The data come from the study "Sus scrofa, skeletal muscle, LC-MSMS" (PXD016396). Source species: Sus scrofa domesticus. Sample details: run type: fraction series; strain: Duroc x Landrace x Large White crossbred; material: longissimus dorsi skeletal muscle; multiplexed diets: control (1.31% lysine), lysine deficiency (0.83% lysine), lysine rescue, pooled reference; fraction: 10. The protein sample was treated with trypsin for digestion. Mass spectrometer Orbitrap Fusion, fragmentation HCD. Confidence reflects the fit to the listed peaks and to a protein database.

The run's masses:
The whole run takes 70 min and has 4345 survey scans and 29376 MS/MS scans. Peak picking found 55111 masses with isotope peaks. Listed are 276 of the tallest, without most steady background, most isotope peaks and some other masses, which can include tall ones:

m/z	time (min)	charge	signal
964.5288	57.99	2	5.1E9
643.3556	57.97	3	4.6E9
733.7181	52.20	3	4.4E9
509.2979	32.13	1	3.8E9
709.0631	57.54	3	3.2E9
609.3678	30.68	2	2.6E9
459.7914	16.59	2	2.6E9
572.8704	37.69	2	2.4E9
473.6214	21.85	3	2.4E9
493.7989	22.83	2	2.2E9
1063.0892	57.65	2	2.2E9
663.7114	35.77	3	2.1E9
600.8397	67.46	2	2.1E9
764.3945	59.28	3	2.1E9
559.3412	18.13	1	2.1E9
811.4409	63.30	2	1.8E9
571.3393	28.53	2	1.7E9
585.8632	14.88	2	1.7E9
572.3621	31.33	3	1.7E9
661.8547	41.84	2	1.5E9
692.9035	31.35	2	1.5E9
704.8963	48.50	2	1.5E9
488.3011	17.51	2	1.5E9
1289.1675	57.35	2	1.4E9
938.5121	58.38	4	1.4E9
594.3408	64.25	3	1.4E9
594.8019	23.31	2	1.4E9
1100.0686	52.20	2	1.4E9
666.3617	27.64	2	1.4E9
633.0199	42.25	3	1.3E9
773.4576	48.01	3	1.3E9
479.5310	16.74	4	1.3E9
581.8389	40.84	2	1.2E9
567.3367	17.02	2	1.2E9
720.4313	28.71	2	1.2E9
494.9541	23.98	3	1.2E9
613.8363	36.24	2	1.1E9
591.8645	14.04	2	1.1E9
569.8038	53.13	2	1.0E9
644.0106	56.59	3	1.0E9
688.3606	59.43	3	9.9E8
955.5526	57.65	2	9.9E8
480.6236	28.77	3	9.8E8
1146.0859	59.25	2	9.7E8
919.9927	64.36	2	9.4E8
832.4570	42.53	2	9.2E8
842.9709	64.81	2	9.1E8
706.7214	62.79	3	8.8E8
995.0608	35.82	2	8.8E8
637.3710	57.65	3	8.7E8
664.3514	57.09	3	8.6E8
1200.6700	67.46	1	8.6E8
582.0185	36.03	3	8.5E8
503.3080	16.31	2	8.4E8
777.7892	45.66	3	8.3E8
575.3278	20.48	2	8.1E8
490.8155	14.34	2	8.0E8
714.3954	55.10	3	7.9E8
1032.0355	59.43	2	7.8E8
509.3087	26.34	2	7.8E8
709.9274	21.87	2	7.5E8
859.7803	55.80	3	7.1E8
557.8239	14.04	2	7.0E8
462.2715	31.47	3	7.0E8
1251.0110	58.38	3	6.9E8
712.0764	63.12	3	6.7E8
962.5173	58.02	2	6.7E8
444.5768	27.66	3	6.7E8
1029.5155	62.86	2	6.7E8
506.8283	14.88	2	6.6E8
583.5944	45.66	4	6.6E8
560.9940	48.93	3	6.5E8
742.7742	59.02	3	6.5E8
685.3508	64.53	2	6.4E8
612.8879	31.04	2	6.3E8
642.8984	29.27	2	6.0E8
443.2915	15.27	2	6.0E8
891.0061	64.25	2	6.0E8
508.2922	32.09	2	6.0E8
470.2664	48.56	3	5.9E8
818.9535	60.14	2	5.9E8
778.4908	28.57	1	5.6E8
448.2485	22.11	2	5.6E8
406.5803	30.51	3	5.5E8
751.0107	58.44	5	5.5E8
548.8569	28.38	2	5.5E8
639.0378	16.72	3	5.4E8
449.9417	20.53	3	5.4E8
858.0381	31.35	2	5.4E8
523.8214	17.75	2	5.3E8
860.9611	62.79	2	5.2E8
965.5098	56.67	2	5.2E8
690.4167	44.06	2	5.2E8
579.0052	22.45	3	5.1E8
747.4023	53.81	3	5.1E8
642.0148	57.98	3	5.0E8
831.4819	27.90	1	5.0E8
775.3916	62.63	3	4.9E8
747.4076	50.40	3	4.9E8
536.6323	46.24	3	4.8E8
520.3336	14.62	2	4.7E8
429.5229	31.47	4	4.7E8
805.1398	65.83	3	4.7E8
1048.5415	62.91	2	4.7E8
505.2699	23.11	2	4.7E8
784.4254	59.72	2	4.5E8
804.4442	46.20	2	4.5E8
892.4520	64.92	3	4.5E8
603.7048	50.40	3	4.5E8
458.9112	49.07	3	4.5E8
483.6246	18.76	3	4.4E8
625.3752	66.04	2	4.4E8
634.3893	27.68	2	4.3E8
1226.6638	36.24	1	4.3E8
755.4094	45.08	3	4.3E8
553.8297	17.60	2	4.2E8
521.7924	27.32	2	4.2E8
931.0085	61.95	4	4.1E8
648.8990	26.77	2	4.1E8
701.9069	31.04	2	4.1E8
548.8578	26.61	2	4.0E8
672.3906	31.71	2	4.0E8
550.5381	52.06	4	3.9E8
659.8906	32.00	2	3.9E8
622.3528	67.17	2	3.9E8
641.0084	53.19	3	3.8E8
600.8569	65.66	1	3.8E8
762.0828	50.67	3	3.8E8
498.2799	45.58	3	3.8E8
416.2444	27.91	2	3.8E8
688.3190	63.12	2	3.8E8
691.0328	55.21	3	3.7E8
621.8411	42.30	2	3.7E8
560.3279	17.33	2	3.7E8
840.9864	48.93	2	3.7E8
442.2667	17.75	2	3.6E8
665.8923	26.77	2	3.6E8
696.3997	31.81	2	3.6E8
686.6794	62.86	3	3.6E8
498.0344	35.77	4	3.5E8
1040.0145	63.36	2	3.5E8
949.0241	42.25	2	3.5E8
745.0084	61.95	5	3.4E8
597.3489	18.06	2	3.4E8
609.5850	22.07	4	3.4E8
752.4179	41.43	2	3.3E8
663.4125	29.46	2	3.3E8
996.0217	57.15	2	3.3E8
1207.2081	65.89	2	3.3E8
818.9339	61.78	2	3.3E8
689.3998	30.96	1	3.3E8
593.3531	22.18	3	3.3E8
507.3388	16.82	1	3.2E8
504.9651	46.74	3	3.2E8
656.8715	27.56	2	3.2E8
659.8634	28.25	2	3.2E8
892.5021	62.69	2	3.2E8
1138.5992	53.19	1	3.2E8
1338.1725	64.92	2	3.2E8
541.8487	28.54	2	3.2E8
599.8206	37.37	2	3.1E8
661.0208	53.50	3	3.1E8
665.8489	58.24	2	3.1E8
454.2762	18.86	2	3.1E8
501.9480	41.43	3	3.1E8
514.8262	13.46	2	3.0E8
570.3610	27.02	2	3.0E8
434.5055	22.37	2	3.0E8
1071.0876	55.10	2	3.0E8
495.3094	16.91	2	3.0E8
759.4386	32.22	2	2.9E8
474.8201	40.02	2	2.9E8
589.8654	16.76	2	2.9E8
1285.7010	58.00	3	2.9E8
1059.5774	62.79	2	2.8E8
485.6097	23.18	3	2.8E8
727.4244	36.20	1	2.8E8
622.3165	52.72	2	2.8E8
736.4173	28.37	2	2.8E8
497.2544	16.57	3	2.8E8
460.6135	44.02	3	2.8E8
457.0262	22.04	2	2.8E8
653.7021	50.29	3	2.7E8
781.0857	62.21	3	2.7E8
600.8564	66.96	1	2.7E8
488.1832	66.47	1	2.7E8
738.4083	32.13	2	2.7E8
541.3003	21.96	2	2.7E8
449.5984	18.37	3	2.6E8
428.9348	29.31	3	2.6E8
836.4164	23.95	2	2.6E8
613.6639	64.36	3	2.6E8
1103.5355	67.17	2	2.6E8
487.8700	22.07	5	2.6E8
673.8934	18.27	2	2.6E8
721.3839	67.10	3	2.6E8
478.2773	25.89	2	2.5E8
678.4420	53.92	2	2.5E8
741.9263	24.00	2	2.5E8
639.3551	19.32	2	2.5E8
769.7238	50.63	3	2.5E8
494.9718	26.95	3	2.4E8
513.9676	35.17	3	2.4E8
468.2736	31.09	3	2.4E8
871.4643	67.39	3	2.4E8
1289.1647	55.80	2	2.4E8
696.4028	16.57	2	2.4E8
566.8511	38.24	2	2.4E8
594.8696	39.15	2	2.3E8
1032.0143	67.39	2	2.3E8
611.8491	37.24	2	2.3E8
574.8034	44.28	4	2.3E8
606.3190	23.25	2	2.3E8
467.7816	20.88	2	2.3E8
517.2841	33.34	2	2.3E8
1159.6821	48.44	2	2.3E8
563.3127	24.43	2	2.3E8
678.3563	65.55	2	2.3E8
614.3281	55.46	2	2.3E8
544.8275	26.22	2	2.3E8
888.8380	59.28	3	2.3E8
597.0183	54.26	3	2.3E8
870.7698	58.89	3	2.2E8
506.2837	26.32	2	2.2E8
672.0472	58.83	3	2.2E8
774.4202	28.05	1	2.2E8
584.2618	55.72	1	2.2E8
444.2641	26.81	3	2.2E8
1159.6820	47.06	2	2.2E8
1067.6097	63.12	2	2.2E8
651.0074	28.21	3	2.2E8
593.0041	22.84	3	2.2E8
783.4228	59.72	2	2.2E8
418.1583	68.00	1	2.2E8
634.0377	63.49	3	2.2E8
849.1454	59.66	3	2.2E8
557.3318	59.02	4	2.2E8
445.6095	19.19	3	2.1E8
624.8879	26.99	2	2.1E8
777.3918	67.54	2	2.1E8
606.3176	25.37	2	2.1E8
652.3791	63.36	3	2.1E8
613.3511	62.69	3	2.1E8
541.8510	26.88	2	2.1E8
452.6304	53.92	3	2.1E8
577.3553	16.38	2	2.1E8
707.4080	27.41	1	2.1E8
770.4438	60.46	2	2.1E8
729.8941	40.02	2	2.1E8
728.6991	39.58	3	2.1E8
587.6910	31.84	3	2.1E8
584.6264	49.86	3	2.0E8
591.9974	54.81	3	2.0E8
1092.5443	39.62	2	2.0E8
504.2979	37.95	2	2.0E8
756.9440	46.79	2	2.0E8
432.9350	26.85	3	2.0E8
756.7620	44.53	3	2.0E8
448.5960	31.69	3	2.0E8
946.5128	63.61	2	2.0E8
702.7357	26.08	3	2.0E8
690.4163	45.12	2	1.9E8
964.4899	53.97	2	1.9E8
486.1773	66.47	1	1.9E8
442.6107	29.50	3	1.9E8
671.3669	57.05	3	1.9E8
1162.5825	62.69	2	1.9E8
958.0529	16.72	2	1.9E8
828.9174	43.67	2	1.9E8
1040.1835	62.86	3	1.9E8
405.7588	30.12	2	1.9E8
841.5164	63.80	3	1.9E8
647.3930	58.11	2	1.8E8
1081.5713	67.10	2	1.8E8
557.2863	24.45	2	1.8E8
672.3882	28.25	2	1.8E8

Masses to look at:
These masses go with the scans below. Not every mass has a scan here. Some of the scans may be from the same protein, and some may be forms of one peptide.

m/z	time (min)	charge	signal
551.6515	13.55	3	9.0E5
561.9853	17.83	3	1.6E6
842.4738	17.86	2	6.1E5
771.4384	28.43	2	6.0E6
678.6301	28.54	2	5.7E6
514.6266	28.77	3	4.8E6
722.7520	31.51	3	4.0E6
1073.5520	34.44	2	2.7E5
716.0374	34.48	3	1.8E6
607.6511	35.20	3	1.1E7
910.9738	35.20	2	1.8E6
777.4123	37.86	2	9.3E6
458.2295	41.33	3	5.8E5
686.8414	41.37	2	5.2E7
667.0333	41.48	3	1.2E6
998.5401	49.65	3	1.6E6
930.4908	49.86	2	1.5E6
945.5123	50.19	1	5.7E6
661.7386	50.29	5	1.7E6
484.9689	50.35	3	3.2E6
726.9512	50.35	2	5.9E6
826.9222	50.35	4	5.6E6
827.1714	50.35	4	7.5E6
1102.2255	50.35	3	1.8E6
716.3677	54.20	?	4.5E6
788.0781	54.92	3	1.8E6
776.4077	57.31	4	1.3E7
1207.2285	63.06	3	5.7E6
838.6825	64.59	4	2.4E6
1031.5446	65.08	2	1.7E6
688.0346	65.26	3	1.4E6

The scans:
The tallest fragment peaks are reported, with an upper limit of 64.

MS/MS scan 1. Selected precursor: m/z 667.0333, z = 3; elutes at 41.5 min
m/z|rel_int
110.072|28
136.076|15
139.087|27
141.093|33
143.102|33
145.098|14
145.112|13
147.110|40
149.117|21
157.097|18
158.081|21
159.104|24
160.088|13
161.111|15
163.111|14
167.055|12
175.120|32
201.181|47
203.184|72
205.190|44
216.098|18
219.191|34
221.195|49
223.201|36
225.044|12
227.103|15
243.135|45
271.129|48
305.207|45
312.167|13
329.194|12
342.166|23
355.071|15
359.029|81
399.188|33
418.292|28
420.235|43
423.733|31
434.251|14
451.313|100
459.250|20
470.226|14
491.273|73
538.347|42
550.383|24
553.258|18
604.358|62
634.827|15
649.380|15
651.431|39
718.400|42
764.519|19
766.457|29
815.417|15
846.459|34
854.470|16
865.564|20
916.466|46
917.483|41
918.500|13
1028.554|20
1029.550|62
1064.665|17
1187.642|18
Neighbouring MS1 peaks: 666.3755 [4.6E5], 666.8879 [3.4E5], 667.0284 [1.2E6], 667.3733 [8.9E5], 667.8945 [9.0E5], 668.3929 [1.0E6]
Peak annotations: 451.313 y(1) +K(+304.21), 538.347 y(2) +S, 766.457 y(4) +VE, 420.235 b(1) +(+304.21)-D, 491.273 b(2) +A, 604.358 b(3) +L, 718.400 b(4) +N, 846.459 b(5) +Q, 917.483 b(6) +A, 649.380 y(3)-H2O
What it could be:
1. (+304.21)-DALNQATSQVESK(+304.21) | secure, 99%

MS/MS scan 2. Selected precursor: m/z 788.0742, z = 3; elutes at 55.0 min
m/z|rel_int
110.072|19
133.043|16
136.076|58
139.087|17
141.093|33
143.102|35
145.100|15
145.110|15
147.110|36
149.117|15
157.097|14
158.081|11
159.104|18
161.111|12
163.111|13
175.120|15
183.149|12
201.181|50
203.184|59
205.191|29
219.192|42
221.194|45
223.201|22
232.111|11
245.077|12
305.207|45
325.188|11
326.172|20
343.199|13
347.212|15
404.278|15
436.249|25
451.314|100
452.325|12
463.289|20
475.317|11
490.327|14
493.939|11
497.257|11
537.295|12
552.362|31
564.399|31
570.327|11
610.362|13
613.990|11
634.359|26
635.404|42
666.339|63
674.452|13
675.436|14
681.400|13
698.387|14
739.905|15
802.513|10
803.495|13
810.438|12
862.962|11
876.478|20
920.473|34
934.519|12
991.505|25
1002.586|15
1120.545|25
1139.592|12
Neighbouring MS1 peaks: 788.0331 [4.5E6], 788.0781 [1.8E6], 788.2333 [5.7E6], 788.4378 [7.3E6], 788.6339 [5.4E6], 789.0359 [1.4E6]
Peak annotations: 451.314 y(1) +K(+304.21), 564.399 y(2) +L, 436.249 b(1) +(+304.21)-M, 537.295 b(2) +T, 666.339 b(3) +E, 876.478 b(5) +PI, 991.505 b(6) +D, 1120.545 b(7) +E, 675.436 y(3)-NH3, 803.495 y(4)-NH3, 326.172 int(PID), 133.043 imm. C(cam), 136.076 imm. Y
What it could be:
1. (+304.21)-MTEPIDEYC(+57.02)VQQLK(+304.21) | secure, 99%

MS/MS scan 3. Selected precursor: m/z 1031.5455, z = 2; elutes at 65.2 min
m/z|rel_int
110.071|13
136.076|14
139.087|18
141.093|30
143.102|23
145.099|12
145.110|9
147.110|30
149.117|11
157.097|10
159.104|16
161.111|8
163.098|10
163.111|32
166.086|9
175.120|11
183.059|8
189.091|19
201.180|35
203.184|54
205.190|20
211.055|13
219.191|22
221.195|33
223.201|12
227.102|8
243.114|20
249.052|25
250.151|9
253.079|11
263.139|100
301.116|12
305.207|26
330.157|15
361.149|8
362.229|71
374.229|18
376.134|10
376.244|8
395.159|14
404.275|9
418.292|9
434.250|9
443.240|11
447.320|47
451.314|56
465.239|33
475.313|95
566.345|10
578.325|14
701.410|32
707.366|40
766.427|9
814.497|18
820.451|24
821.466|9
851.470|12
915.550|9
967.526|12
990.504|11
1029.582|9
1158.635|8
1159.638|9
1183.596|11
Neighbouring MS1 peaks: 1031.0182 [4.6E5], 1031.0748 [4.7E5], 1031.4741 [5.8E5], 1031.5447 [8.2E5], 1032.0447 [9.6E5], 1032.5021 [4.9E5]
Peak annotations: 451.314 y(1) +K(+304.21), 566.345 y(2) +D, 766.427 y(4) +AE, 465.239 b(1) +(+304.21)-C(+57.02), 578.325 b(2) +L, 707.366 b(3) +E, 820.451 b(4) +L, 967.526 b(5) +F, 1183.596 b(7) +SE
What it could be:
1. (+304.21)-C(+57.02)LELFSELAEDK(+304.21) | secure, 99%

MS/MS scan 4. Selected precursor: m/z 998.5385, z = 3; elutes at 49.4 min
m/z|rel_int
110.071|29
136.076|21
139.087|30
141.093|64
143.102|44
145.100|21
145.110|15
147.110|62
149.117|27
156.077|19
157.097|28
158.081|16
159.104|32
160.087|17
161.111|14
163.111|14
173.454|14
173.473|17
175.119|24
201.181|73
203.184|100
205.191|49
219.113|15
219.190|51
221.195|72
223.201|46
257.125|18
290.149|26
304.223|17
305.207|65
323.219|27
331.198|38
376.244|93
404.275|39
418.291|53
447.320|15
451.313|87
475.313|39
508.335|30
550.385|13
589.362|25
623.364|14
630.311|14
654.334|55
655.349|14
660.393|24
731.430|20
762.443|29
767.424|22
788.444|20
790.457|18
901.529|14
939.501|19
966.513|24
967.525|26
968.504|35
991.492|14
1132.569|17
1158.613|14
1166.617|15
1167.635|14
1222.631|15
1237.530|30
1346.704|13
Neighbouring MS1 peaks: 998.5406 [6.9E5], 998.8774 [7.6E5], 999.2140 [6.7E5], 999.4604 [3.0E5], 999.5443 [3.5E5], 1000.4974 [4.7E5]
Peak annotations: -
What it could be: no reliable match

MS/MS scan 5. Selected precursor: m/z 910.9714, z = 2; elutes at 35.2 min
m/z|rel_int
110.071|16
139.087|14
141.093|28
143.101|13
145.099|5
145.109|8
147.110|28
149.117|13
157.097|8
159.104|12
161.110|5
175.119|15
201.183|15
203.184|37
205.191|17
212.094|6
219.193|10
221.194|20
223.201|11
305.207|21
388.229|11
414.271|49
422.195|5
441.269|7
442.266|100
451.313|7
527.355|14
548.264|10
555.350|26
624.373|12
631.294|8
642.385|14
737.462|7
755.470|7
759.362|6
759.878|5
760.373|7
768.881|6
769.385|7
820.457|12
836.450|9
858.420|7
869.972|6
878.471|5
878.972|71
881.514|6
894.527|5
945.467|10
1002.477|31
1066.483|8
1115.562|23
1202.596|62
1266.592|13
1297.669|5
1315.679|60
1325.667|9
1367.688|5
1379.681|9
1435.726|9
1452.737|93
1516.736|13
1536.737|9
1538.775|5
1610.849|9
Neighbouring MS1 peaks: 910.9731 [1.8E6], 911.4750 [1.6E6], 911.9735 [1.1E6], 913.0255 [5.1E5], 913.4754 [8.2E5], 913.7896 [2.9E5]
Peak annotations: 175.119 y(1) +R, 388.229 y(4) +GVG, 548.264 y(5) +C(+57.02), 1066.483 y(10), 1266.592 y(12) +SL, 1379.681 y(13) +L, 442.266 b(1) +(+304.21)-H, 555.350 b(2) +L, 642.385 b(3) +S, 755.470 b(4) +L, 631.294 y(6)-CH4SO, 858.420 y(8)-CH4SO, 1002.477 y(10)-CH4SO, 1115.562 y(11)-CH4SO, 1202.596 y(12)-CH4SO, 1315.679 y(13)-CH4SO, 624.373 b(3)-H2O, 737.462 b(4)-H2O, 881.514 b(6)-H2O, 414.271 a(1), 527.355 a(2), 878.972 precursor-CH4SO^2, 110.071 imm. H
What it could be:
1. (+304.21)-HLSLGSVQM(+15.99)C(+57.02)GVGR | secure, 99%

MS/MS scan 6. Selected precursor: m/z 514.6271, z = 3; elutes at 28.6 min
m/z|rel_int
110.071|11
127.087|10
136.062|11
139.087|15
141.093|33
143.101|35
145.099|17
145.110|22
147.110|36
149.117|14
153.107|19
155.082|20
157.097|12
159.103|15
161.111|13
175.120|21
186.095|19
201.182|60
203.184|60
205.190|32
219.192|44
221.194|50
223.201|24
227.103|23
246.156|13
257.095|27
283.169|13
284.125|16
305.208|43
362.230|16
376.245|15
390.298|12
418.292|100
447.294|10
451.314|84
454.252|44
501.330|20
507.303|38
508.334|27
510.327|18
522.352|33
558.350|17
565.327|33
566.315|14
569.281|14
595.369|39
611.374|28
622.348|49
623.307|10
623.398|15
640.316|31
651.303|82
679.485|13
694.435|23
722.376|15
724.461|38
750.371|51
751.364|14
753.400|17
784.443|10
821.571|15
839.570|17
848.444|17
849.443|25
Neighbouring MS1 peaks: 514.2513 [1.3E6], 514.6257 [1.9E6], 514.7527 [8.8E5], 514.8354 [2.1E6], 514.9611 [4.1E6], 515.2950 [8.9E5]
Peak annotations: 451.314 y(1) +K(+304.21), 522.352 y(2) +A, 623.398 y(3) +T, 694.435 y(4) +A, 418.292 b(1) +(+304.21)-L, 565.327 b(2) +M(+15.99), 622.348 b(3) +G, 848.444 b(5) +PE, 501.330 b(2)-CH4SO, 558.350 b(3)-CH4SO, 784.443 b(5)-CH4SO, 390.298 a(1), 305.208 cleaved tag
What it could be:
1. (+304.21)-LM(+15.99)GPEATAK(+304.21) | secure, 99%

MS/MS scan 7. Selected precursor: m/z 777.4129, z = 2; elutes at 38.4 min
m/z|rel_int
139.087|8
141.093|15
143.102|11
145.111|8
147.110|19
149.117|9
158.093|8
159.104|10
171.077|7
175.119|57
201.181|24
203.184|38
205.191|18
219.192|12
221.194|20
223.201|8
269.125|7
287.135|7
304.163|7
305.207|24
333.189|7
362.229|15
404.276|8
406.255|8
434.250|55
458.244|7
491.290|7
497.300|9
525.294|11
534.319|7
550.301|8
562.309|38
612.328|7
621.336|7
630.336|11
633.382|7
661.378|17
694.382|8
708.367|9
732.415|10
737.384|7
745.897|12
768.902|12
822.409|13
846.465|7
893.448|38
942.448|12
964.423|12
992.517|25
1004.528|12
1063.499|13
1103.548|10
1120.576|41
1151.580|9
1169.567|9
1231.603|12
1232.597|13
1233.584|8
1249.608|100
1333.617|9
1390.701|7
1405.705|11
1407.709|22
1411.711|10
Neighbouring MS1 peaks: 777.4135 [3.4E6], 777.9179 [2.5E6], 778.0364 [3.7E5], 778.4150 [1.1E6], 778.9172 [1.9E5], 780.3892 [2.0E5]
Peak annotations: 175.119 y(1) +R, 304.163 y(2) +E, 550.301 y(4) +FV, 621.336 y(5) +A, 708.367 y(6) +S, 822.409 y(7) +N, 893.448 y(8) +A, 992.517 y(9) +V, 1120.576 y(10) +Q, 434.250 b(1) +(+304.21)-E, 562.309 b(2) +Q, 661.378 b(3) +V, 732.415 b(4) +A, 846.465 b(5) +N, 1004.528 b(7) +SA, 1151.580 b(8) +F, 158.093 y(1)-NH3, 287.135 y(2)-NH3, 1103.548 y(10)-NH3, 406.255 a(1), 534.319 a(2), 633.382 a(3), 768.902 precursor-NH3^2
What it could be:
1. (+304.21)-EQVANSAFVER | secure, 99%

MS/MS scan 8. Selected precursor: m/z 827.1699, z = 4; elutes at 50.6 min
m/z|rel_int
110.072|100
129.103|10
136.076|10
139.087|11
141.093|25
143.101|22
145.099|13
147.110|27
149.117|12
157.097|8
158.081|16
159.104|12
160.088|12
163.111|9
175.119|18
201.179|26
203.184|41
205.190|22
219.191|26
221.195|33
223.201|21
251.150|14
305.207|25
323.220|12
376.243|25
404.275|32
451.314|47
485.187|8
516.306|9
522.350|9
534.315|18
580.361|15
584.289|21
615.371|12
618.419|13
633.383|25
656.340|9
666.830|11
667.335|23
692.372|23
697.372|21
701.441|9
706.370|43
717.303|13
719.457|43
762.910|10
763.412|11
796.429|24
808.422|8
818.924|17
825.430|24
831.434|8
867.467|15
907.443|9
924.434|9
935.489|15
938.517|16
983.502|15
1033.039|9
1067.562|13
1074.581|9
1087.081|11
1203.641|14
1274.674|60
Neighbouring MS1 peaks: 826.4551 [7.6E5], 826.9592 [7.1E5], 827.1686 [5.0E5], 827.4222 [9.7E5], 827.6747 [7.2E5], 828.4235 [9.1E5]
Peak annotations: 451.314 y(1) +K(+304.21), 580.361 y(2) +E, 796.429 y(4) +SE, 867.467 y(5) +A, 376.243 b(1) +(+304.21)-A, 534.315 b(3) +AS, 633.383 b(4) +V, 818.924 b(12)^2, 983.502 b(15)^2 +LSE, 1033.039 b(16)^2 +V, 692.372 y(3)-NH3, 516.306 b(3)-H2O, 615.371 b(4)-H2O, 110.072 imm. H
What it could be:
1. (+304.21)-AASVPVEFQEHHLSEVQNMASEEK(+304.21) isolated at M+1 | favoured, 75%
2. (+304.21)-AASVPVEFQEHHLSEVQN(+0.98)MASEEK(+304.21) | outside chance, 10%
A deamidated peptide is hard to tell from a heavier isotope of the unmodified one.

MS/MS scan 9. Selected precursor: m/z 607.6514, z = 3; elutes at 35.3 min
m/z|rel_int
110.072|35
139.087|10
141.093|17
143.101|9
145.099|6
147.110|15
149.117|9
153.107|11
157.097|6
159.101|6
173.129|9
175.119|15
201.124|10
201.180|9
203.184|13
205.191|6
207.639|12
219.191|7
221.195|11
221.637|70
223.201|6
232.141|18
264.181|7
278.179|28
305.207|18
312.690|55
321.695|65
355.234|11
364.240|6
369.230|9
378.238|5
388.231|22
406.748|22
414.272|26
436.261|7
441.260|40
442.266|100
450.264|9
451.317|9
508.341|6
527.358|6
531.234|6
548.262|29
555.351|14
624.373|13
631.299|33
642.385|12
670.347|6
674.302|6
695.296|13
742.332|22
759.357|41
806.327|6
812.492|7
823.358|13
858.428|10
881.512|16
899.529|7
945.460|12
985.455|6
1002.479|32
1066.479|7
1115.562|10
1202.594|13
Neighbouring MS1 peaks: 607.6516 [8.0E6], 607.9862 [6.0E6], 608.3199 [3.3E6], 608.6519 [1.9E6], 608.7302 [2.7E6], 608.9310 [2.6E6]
Same neutral mass as scan 5, at another charge and at about the same time. Recurring here: that scan's b(1), b(2), b(3), y(1), y(4), y(5) and y(10).
Peak annotations: 175.119 y(1) +R, 232.141 y(2) +G, 388.231 y(4) +GV, 548.262 y(5) +C(+57.02), 695.296 y(6) +M(+15.99), 823.358 y(7) +Q, 1066.479 y(10) +GSV, 442.266 b(1) +(+304.21)-H, 221.637 b(1)^2, 555.351 b(2) +L, 278.179 b(2)^2, 642.385 b(3) +S, 321.695 b(3)^2, 378.238 b(4)^2 +L, 812.492 b(5) +G, 406.748 b(5)^2, 899.529 b(6) +S, 450.264 b(6)^2, 531.234 y(5)-NH3, 631.299 y(6)-CH4SO, 759.357 y(7)-CH4SO, 806.327 y(7)-NH3, 858.428 y(8)-CH4SO, 945.460 y(9)-CH4SO, 1002.479 y(10)-CH4SO, 1115.562 y(11)-CH4SO, 1202.594 y(12)-CH4SO, 624.373 b(3)-H2O, 312.690 b(3)-H2O^2, 369.230 b(4)-H2O^2, 881.512 b(6)-H2O, 441.260 b(6)-H2O^2, 414.272 a(1), 527.358 a(2), 157.097 int(GV), 173.129 int(LS-CO), 201.124 int(LS), 110.072 imm. H
What it could be:
1. (+304.21)-HLSLGSVQM(+15.99)C(+57.02)GVGR | secure, 99%

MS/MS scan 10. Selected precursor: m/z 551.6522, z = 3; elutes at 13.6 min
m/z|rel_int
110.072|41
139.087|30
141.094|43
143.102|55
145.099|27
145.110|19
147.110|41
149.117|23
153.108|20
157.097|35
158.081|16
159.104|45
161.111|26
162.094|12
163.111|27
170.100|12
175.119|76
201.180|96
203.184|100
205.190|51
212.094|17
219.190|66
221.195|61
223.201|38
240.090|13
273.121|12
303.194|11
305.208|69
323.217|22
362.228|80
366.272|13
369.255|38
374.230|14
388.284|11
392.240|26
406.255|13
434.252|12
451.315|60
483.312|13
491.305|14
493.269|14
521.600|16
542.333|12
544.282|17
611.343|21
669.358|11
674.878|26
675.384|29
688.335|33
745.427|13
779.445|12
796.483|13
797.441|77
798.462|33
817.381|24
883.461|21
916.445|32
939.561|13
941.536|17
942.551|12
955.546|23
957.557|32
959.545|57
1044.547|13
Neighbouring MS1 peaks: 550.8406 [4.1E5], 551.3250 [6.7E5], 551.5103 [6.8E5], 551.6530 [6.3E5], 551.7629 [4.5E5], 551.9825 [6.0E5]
Peak annotations: 175.119 y(1) +R, 544.282 y(5), 688.335 y(7) +GS, 817.381 y(8) +E, 916.445 y(9) +V, 369.255 b(1)^2 +(+304.21)-K(+304.21), 483.312 b(3)^2 +VE
What it could be:
1. (+304.21)-K(+304.21)VEGSPSQGR | favoured, 70%

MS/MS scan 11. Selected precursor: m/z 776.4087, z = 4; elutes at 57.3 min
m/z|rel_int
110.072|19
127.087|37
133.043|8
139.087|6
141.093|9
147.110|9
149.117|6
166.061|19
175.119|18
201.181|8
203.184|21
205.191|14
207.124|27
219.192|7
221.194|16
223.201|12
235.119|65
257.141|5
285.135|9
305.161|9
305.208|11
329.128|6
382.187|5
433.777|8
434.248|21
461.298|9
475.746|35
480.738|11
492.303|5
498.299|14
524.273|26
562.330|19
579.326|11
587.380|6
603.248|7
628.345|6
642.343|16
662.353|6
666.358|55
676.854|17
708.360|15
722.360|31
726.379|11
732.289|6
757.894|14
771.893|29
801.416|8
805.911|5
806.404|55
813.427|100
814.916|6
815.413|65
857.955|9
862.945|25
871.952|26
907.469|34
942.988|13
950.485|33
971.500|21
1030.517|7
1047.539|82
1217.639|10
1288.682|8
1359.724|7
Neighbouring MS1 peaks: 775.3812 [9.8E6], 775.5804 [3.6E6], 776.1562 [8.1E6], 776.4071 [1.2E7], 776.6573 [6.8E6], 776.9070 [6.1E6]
Peak annotations: 175.119 y(1) +R, 492.303 y(4) +GIF, 579.326 y(5) +S, 666.358 y(6) +S, 813.427 y(7) +F, 950.485 y(8) +H, 475.746 y(8)^2, 1047.539 y(9) +P, 524.273 y(9)^2, 1217.639 y(11) +GL, 1288.682 y(12) +A, 1359.724 y(13) +A, 434.248 b(1) +(+304.21)-E, 433.777 b(2)^2 +K(+304.21), 498.299 b(3)^2 +E, 562.330 b(4)^2 +Q, 642.343 b(5)^2 +C(+57.02), 722.360 b(6)^2 +C(+57.02), 771.893 b(7)^2 +V, 815.413 b(8)^2 +S, 871.952 b(9)^2 +L, 907.469 b(10)^2 +A, 942.988 b(11)^2 +A, 971.500 b(12)^2 +G, 305.161 y(2)-NH3, 1030.517 y(9)-NH3, 806.404 b(8)-H2O^2, 862.945 b(9)-H2O^2, 207.124 int(PH-CO), 235.119 int(PH), 257.141 int(HF-CO), 285.135 int(HF), 382.187 int(PHF), 110.072 imm. H, 133.043 imm. C(cam)
What it could be:
1. (+304.21)-EK(+304.21)EQC(+57.02)C(+57.02)VSLAAGLPHFSSGIFR isolated at M+1 | secure, 99%

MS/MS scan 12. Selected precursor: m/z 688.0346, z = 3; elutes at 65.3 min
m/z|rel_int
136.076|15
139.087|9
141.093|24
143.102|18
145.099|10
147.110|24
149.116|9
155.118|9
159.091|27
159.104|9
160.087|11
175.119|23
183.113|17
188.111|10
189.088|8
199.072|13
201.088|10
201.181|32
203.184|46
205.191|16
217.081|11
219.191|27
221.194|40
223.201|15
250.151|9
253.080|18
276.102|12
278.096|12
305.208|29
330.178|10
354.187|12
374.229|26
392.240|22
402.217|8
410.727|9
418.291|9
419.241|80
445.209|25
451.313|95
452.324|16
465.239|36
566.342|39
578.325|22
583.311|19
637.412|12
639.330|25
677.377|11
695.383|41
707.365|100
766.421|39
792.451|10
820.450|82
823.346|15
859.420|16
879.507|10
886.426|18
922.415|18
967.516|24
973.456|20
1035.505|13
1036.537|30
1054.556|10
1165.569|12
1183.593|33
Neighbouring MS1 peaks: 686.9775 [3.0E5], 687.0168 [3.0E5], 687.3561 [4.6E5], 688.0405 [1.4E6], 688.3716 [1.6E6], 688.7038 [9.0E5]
The same neutral mass as scan 3, in a different charge state and at about the same time. Recurring here: that scan's b(2), b(3), b(4), b(5), b(7), y(1), y(2) and y(4).
Peak annotations: 451.313 y(1) +K(+304.21), 566.342 y(2) +D, 695.383 y(3) +E, 766.421 y(4) +A, 879.507 y(5) +L, 465.239 b(1) +(+304.21)-C(+57.02), 578.325 b(2) +L, 707.365 b(3) +E, 820.450 b(4) +L, 967.516 b(5) +F, 1054.556 b(6) +S, 1183.593 b(7) +E, 677.377 y(3)-H2O, 1036.537 b(6)-H2O, 1165.569 b(7)-H2O, 792.451 a(4)
What it could be:
1. (+304.21)-C(+57.02)LELFSELAEDK(+304.21) | secure, 99%

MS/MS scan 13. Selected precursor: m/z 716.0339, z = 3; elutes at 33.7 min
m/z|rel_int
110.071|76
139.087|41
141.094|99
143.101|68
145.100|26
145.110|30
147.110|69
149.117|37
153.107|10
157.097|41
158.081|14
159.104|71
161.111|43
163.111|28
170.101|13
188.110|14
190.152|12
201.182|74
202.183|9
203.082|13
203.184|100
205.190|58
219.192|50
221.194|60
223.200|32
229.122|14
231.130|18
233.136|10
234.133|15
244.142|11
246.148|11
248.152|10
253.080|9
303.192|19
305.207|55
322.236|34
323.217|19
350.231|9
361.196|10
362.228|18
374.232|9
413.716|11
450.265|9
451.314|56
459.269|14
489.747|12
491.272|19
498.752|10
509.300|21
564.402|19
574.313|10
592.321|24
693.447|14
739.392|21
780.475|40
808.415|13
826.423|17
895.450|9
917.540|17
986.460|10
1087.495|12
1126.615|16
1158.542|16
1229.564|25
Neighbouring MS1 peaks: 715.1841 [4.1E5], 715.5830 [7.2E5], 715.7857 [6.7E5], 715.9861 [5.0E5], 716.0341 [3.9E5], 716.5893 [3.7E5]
Peak annotations: 451.314 y(1) +K(+304.21), 564.402 y(2) +L, 693.447 y(3) +E, 780.475 y(4) +S, 917.540 y(5) +H, 459.269 y(5)^2, 362.228 b(1) +(+304.21)-G, 491.272 b(2) +E, 592.321 b(3) +T, 739.392 b(4) +F, 826.423 b(5) +S, 986.460 b(6) +C(+57.02), 1087.495 b(7) +T, 1158.542 b(8) +A, 1229.564 b(9) +A, 450.265 y(5)-H2O^2, 574.313 b(3)-H2O, 808.415 b(5)-H2O, 110.071 imm. H
What it could be:
1. (+304.21)-GETFSC(+57.02)TAAHSELK(+304.21) | secure, 99%

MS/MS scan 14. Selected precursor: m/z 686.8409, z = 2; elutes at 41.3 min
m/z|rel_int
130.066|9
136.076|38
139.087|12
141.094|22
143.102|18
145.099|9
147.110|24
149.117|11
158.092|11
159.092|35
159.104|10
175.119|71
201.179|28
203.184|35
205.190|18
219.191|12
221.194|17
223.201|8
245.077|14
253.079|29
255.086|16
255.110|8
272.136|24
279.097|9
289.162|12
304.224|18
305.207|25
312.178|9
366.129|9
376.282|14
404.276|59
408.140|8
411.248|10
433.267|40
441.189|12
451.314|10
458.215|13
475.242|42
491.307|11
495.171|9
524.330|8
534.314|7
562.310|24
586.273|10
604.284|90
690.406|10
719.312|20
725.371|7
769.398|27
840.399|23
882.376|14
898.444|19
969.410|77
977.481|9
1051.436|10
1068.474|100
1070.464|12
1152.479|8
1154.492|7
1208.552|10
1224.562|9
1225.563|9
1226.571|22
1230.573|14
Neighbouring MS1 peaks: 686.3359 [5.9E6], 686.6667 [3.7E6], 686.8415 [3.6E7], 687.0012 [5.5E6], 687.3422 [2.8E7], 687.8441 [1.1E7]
Peak annotations: 175.119 y(1) +R, 289.162 y(2) +N, 475.242 y(3) +W, 604.284 y(4) +E, 719.312 y(5) +D, 882.376 y(6) +Y, 969.410 y(7) +S, 769.398 b(4), 898.444 b(5) +E, 158.092 y(1)-NH3, 272.136 y(2)-NH3, 458.215 y(3)-NH3, 586.273 y(4)-H2O, 376.282 a(1), 245.077 int(DE), 279.097 int(YD), 366.129 int(SYD), 408.140 int(YDE), 495.171 int(SYDE), 136.076 imm. Y, 159.092 imm. W
What it could be:
1. (+304.21)-VSYDEWNR | secure, 99%

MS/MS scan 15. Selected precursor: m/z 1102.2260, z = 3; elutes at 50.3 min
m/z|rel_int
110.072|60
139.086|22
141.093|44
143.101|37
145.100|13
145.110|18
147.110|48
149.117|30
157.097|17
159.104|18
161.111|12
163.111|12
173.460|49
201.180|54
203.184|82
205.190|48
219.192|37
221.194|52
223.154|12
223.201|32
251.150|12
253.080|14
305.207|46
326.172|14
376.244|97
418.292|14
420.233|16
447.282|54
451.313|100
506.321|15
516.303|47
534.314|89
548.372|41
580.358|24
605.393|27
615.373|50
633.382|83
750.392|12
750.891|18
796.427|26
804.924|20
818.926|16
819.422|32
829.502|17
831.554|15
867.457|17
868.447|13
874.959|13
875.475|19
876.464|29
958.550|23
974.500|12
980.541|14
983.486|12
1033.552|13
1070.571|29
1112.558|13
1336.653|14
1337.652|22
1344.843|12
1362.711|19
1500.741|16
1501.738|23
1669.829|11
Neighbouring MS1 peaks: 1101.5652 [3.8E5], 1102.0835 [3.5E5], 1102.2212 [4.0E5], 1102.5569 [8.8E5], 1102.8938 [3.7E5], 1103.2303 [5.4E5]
Peak annotations: 451.313 y(1) +K(+304.21), 580.358 y(2) +E, 796.427 y(4) +SE, 867.457 y(5) +A, 1112.558 y(7) +NM, 1336.653 y(20)^2, 376.244 b(1) +(+304.21)-A, 447.282 b(2) +A, 534.314 b(3) +S, 633.382 b(4) +V, 829.502 b(6) +PV, 958.550 b(7) +E, 1362.711 b(10) +FQE, 750.392 b(11)^2 +H, 818.926 b(12)^2 +H, 875.475 b(13)^2 +L, 983.486 b(15)^2 +SE, 516.303 b(3)-H2O, 615.373 b(4)-H2O, 974.500 b(15)-H2O^2, 506.321 a(3), 223.154 int(HL-CO), 251.150 int(HL), 110.072 imm. H, 750.891 b(11)^2 13C, 819.422 b(12)^2 13C
What it could be:
1. (+304.21)-AASVPVEFQEHHLSEVQNMASEEK(+304.21) | secure, 99%

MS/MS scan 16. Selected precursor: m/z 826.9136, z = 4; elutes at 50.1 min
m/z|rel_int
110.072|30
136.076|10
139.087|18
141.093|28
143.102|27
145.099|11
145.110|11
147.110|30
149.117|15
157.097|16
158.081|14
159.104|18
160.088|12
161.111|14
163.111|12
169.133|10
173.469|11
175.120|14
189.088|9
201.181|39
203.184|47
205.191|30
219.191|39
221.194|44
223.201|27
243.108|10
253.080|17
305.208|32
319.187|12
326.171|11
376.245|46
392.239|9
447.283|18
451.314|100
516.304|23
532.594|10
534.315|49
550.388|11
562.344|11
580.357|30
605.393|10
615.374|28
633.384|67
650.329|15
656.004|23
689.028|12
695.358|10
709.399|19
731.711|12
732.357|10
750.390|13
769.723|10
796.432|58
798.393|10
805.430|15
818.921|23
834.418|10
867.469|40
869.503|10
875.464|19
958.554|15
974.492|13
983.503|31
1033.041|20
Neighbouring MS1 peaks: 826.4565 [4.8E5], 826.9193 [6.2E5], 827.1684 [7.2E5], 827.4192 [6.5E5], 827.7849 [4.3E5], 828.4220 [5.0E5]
The same neutral mass as scan 15, in a different charge state and at about the same time. Shared peaks include that scan's b(11)^2, b(12)^2, b(13)^2, b(15)^2, y(1), y(2), y(4) and y(5).
Peak annotations: 451.314 y(1) +K(+304.21), 580.357 y(2) +E, 709.399 y(3) +E, 796.432 y(4) +S, 867.469 y(5) +A, 376.245 b(1) +(+304.21)-A, 447.283 b(2) +A, 534.315 b(3) +S, 633.384 b(4) +V, 958.554 b(7) +PVE, 750.390 b(11)^2, 818.921 b(12)^2 +H, 875.464 b(13)^2 +L, 983.503 b(15)^2 +SE, 656.004 b(15)^3, 1033.041 b(16)^2 +V, 689.028 b(16)^3, 731.711 b(17)^3 +Q, 769.723 b(18)^3 +N, 562.344 y(2)-H2O, 516.304 b(3)-H2O, 615.374 b(4)-H2O, 974.492 b(15)-H2O^2, 605.393 a(4), 243.108 int(QN), 326.171 int(PVE), 110.072 imm. H
What it could be:
1. (+304.21)-AASVPVEFQEHHLSEVQNMASEEK(+304.21) | secure, 99%

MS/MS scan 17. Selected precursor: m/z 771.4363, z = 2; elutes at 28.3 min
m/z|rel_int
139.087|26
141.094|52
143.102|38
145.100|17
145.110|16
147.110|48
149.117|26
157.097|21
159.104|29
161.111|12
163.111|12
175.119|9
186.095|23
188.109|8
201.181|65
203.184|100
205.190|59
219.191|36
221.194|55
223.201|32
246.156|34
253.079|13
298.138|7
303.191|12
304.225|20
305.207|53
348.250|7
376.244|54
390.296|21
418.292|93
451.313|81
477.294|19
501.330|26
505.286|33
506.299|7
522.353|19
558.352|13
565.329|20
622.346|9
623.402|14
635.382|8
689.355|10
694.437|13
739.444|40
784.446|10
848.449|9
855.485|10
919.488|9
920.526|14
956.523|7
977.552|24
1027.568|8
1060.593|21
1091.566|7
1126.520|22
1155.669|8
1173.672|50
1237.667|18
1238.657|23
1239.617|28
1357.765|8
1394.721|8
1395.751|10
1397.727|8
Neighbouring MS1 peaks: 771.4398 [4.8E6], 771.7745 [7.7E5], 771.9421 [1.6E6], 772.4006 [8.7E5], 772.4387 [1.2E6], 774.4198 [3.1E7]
The same neutral mass as scan 6, in a different charge state and at about the same time. The peaks in common include that scan's b(1), b(2), b(3), b(5), y(1), y(2), y(3) and y(4).
Peak annotations: 451.313 y(1) +K(+304.21), 522.353 y(2) +A, 623.402 y(3) +T, 694.437 y(4) +A, 920.526 y(6) +PE, 977.552 y(7) +G, 418.292 b(1) +(+304.21)-L, 565.329 b(2) +M(+15.99), 622.346 b(3) +G, 848.449 b(5) +PE, 919.488 b(6) +A, 1091.566 b(8) +TA, 1060.593 y(8)-CH4SO, 501.330 b(2)-CH4SO, 558.352 b(3)-CH4SO, 784.446 b(5)-CH4SO, 855.485 b(6)-CH4SO, 1027.568 b(8)-CH4SO, 390.296 a(1), 739.444 precursor-CH4SO^2, 298.138 int(PEA)
What it could be:
1. (+304.21)-LM(+15.99)GPEATAK(+304.21) | secure, 99%

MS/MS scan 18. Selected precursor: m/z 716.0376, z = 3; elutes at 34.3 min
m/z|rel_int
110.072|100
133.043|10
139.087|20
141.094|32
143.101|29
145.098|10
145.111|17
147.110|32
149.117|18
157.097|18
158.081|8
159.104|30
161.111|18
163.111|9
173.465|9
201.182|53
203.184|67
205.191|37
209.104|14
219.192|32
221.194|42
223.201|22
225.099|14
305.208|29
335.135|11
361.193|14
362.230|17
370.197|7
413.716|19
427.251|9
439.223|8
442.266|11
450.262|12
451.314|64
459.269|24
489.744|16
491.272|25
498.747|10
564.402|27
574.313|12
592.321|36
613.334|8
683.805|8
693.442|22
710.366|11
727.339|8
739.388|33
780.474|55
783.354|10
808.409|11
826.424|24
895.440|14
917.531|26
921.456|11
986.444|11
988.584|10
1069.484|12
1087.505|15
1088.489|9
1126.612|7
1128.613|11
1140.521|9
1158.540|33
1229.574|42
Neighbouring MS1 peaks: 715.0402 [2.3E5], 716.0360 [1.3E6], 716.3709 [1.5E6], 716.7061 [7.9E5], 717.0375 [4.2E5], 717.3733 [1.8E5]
Same precursor as scan 13. The peaks in common include that scan's b(8), b(9), y(1), y(2), y(3), y(4), y(5) and y(5)^2.
Peak annotations: 451.314 y(1) +K(+304.21), 564.402 y(2) +L, 693.442 y(3) +E, 780.474 y(4) +S, 917.531 y(5) +H, 459.269 y(5)^2, 988.584 y(6) +A, 362.230 b(1) +(+304.21)-G, 491.272 b(2) +E, 592.321 b(3) +T, 739.388 b(4) +F, 826.424 b(5) +S, 986.444 b(6) +C(+57.02), 1087.505 b(7) +T, 1158.540 b(8) +A, 1229.574 b(9) +A, 727.339 b(11)^2 +HS, 450.262 y(5)-H2O^2, 574.313 b(3)-H2O, 808.409 b(5)-H2O, 1069.484 b(7)-H2O, 1140.521 b(8)-H2O, 710.366 precursor-NH3^3, 209.104 int(AH), 225.099 int(HS), 110.072 imm. H, 133.043 imm. C(cam)
What it could be:
1. (+304.21)-GETFSC(+57.02)TAAHSELK(+304.21) | secure, 99%

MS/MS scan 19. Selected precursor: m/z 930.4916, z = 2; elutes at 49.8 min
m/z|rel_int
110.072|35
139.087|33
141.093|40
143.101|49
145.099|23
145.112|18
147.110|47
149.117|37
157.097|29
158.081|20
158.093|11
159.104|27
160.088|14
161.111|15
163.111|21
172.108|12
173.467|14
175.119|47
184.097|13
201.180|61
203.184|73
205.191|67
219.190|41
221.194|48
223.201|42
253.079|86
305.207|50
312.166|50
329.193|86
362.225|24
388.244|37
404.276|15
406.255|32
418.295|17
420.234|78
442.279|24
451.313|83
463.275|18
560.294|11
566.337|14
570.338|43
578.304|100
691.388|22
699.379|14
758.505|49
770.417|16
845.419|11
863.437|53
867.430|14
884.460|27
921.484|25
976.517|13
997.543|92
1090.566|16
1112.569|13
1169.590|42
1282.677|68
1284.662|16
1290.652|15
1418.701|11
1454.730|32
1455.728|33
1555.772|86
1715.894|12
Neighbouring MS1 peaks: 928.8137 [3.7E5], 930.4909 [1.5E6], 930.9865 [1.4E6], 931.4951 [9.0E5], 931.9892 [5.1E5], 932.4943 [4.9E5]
Peak annotations: 175.119 y(1) +R, 329.193 y(3) +PG, 442.279 y(4) +L, 570.338 y(5) +Q, 699.379 y(6) +E, 770.417 y(7) +A, 884.460 y(8) +N, 997.543 y(9) +I, 1112.569 y(10) +D, 1169.590 y(11) +G, 1282.677 y(12) +L, 1454.730 y(14) +GD, 406.255 b(1) +(+304.21)-T, 463.275 b(2) +G, 578.304 b(3) +D, 691.388 b(4) +L, 863.437 b(6) +GD, 976.517 b(7) +I, 1090.566 b(8) +N, 1290.652 b(10) +AE, 1418.701 b(11) +Q, 158.093 y(1)-NH3, 312.166 y(3)-NH3, 867.430 y(8)-NH3, 560.294 b(3)-H2O, 845.419 b(6)-H2O, 921.484 precursor-H2O^2, 1455.728 y(14) 13C
What it could be:
1. (+304.21)-TGDLGDINAEQLPGR | secure, 99%

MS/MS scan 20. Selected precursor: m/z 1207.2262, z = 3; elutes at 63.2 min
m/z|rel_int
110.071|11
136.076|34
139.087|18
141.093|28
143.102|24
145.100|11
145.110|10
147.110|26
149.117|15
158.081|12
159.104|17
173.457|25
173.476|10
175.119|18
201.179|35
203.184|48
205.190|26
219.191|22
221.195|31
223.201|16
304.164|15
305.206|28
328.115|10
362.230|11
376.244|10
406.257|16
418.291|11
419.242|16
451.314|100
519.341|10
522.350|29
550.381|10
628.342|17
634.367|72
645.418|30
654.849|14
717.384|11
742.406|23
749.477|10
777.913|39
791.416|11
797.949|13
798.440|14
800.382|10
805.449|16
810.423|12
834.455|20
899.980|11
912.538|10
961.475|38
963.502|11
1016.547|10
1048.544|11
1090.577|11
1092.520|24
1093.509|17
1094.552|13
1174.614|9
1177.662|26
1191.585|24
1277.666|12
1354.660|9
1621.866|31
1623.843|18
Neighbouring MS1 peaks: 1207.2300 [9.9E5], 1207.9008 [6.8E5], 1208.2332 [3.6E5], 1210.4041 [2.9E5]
Peak annotations: 451.314 y(1) +K(+304.21), 522.350 y(2) +A, 749.477 y(4) +NL, 912.538 y(5) +Y, 628.342 y(8)^2 +NDN, 777.913 y(11)^2 +ALD, 406.257 b(1) +(+304.21)-T, 519.341 b(2) +L, 634.367 b(3) +D, 961.475 b(6) +PDD, 1092.520 b(7) +M, 1191.585 b(8) +V, 1354.660 b(9) +Y, 136.076 imm. Y
What it could be:
1. (+304.21)-TLDPDDMVYC(+57.02)GTYDNALDNDNYNLAK(+304.21) isolated at M+1 | uncertain, 60%
2. (+304.21)-TLDPDDMVYC(+57.02)GTYDN(+0.98)ALDNDNYNLAK(+304.21) | outside chance, 15%
3. (+304.21)-TLDPDDMVYC(+57.02)GTYDNALDNDN(+0.98)YNLAK(+304.21) | outside chance, 10%
4. (+304.21)-TLDPDDMVYC(+57.02)GTYDNALDN(+0.98)DNYNLAK(+304.21) | outside chance, 10%
A deamidated peptide is hard to tell from a heavier isotope of the unmodified one.

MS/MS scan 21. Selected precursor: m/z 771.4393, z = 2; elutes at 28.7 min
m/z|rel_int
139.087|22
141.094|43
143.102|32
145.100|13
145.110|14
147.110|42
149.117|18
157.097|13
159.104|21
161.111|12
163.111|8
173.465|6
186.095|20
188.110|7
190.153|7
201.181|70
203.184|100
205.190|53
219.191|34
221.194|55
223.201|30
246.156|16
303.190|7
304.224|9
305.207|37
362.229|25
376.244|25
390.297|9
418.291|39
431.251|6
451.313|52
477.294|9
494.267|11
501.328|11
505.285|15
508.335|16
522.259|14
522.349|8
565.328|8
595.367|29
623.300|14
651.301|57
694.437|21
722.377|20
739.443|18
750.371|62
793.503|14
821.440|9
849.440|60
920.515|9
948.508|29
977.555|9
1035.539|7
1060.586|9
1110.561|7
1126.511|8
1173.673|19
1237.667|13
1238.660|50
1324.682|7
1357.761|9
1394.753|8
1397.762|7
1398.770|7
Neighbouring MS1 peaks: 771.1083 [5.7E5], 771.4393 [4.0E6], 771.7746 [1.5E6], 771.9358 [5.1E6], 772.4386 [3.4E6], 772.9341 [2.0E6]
Same neutral mass as scan 6, in a different charge state and at about the same time. Shared peaks include that scan's b(1), b(2), y(1), y(2) and y(4).
Peak annotations: 451.313 y(1) +K(+304.21), 522.349 y(2) +A, 694.437 y(4) +AT, 920.515 y(6) +PE, 977.555 y(7) +G, 418.291 b(1) +(+304.21)-L, 565.328 b(2) +M(+15.99), 1060.586 y(8)-CH4SO, 501.328 b(2)-CH4SO, 390.297 a(1), 739.443 precursor-CH4SO^2
What it could be:
1. (+304.21)-LM(+15.99)GPEATAK(+304.21) | probable, 90%
Likely co-fragmented peptide: (+304.21)-GC(+57.02)EVVVSGK(+304.21) (2+), giving 508.335 y(2), 522.259 b(2), 595.367 y(3), 651.301 b(3), 750.371 b(4), 793.503 y(5), 849.440 b(5), 948.508 b(6), 1035.539 b(7)

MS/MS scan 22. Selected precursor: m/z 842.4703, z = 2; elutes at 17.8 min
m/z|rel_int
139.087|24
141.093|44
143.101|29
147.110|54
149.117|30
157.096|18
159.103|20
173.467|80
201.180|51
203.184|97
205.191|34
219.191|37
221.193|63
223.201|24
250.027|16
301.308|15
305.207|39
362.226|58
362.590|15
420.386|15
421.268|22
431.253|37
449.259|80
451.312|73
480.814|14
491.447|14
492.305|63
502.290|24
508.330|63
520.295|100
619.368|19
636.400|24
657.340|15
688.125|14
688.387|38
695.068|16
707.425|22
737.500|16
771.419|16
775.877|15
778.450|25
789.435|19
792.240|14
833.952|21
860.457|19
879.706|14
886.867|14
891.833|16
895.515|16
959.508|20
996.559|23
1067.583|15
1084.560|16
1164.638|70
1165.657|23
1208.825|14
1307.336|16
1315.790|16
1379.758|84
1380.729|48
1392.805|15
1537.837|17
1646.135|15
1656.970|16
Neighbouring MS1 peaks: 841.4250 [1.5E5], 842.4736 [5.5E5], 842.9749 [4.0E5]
Peak annotations: 451.312 y(1) +K(+304.21), 508.330 y(2) +G, 636.400 y(3) +Q, 707.425 y(4) +A, 895.515 y(6) +ST, 996.559 y(7) +T, 1067.583 y(8) +A, 1164.638 y(9) +P, 362.226 b(1) +(+304.21)-G, 449.259 b(2) +S, 520.295 b(3) +A, 688.387 b(5) +PA, 789.435 b(6) +T, 619.368 y(3)-NH3, 431.253 b(2)-H2O, 502.290 b(3)-H2O, 771.419 b(6)-H2O, 959.508 b(8)-H2O, 421.268 a(2), 492.305 a(3), 833.952 precursor-NH3^2, 305.207 cleaved tag
What it could be:
1. (+304.21)-GSAPATSTAQGK(+304.21) | secure, 99%

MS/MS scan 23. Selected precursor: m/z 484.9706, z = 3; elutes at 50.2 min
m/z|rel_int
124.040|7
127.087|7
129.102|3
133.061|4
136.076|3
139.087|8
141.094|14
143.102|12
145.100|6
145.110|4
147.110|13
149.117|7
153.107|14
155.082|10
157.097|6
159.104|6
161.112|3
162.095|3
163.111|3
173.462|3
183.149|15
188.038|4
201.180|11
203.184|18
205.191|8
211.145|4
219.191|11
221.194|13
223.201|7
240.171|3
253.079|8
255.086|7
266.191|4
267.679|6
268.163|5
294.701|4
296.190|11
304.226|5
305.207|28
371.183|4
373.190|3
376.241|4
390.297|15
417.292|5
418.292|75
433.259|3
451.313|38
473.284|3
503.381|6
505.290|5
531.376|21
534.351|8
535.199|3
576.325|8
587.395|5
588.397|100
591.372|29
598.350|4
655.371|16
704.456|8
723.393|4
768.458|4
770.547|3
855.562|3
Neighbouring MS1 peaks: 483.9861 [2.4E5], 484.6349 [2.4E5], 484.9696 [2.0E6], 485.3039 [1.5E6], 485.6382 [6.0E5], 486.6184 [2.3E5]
Peak annotations: 451.313 y(1) +K(+304.21), 598.350 y(2) +M(+15.99), 655.371 y(3) +G, 768.458 y(4) +L, 433.259 y(5)^2 +P, 418.292 b(1) +(+304.21)-L, 531.376 b(2) +L, 588.397 b(3) +G, 855.562 b(6) +PLG, 534.351 y(2)-CH4SO, 591.372 y(3)-CH4SO, 704.456 y(4)-CH4SO, 390.297 a(1), 503.381 a(2), 127.087 int(GP-CO), 155.082 int(GP), 183.149 int(PL-CO), 211.145 int(PL), 268.163 int(LGP)
What it could be:
1. (+304.21)-LLGPLGM(+15.99)K(+304.21) | secure, 99%

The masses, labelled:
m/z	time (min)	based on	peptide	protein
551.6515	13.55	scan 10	(+304.21)-K(+304.21)VEGSPSQGR (uncertain)	RRBP1, if the peptide is right
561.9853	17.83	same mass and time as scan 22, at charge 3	(+304.21)-GSAPATSTAQGK(+304.21)	RRBP1
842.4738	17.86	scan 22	(+304.21)-GSAPATSTAQGK(+304.21)	RRBP1
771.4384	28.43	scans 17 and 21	(+304.21)-LM(+15.99)GPEATAK(+304.21)	Glycogen debranching enzyme (A0A8D2C351)
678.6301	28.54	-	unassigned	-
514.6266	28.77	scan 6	(+304.21)-LM(+15.99)GPEATAK(+304.21)	Glycogen debranching enzyme (A0A8D2C351)
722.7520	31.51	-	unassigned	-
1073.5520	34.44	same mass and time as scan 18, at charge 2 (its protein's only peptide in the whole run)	(+304.21)-GETFSC(+57.02)TAAHSELK(+304.21)	IgM (A0A480QMR6) (rests on one peptide)
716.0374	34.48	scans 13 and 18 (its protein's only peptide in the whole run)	(+304.21)-GETFSC(+57.02)TAAHSELK(+304.21)	IgM (A0A480QMR6) (rests on one peptide)
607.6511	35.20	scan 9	(+304.21)-HLSLGSVQM(+15.99)C(+57.02)GVGR	Glycogen debranching enzyme (A0A8D2C351)
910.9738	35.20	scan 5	(+304.21)-HLSLGSVQM(+15.99)C(+57.02)GVGR	Glycogen debranching enzyme (A0A8D2C351)
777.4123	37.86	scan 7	(+304.21)-EQVANSAFVER	HSP90AB1
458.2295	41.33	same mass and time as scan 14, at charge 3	(+304.21)-VSYDEWNR	Glycogen debranching enzyme (A0A8D2C351)
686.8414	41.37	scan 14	(+304.21)-VSYDEWNR	Glycogen debranching enzyme (A0A8D2C351)
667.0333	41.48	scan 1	(+304.21)-DALNQATSQVESK(+304.21)	RRBP1
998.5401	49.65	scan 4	unassigned	-
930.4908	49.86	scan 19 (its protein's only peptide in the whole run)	(+304.21)-TGDLGDINAEQLPGR	PLAA (rests on one peptide)
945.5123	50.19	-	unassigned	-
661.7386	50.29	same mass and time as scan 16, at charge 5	(+304.21)-AASVPVEFQEHHLSEVQNMASEEK(+304.21)	Isocitrate dehydrogenase [NAD] subunit, mitochondrial (A0A8D1CWA2)
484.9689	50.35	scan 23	(+304.21)-LLGPLGM(+15.99)K(+304.21)	Glycogen debranching enzyme (A0A8D2C351)
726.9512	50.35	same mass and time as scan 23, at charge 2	(+304.21)-LLGPLGM(+15.99)K(+304.21)	Glycogen debranching enzyme (A0A8D2C351)
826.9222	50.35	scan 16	(+304.21)-AASVPVEFQEHHLSEVQNMASEEK(+304.21)	Isocitrate dehydrogenase [NAD] subunit, mitochondrial (A0A8D1CWA2)
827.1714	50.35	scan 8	(+304.21)-AASVPVEFQEHHLSEVQNMASEEK(+304.21) isolated at M+1 (uncertain)	Isocitrate dehydrogenase [NAD] subunit, mitochondrial (A0A8D1CWA2)
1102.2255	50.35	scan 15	(+304.21)-AASVPVEFQEHHLSEVQNMASEEK(+304.21)	Isocitrate dehydrogenase [NAD] subunit, mitochondrial (A0A8D1CWA2)
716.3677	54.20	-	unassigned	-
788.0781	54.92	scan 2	(+304.21)-MTEPIDEYC(+57.02)VQQLK(+304.21)	HSP90AB1
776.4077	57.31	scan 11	(+304.21)-EK(+304.21)EQC(+57.02)C(+57.02)VSLAAGLPHFSSGIFR isolated at M+1	Glycogen debranching enzyme (A0A8D2C351)
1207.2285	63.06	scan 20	(+304.21)-TLDPDDMVYC(+57.02)GTYDNALDNDNYNLAK(+304.21) isolated at M+1 (uncertain)	Glycogen debranching enzyme (A0A8D2C351)
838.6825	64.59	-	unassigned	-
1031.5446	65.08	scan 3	(+304.21)-C(+57.02)LELFSELAEDK(+304.21)	HSP90AB1
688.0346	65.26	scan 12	(+304.21)-C(+57.02)LELFSELAEDK(+304.21)	HSP90AB1

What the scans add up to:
- Scans 1 and 22: 2 peptides of Ribosome-binding protein 1 (RRBP1, A0A0B8RVJ1). These scans cover residues 189-200 and 899-911 of its 1497 residues. Scan 10 may belong here too.
- Scans 2, 3, 7 and 12: 3 peptides of Heat shock protein 90 alpha family class B member 1 (HSP90AB1, A0A4X1V548). These scans cover residues 513-524, 593-603 and 614-627 of its 825 residues.
- Scans 5, 6, 9, 11, 14, 17, 20, 21 and 23: 6 peptides of Glycogen debranching enzyme (A0A8D2C351). These scans cover residues 1048-1061, 1085-1106, 1331-1338, 1417-1450 and 1477-1485 of its 1541 residues.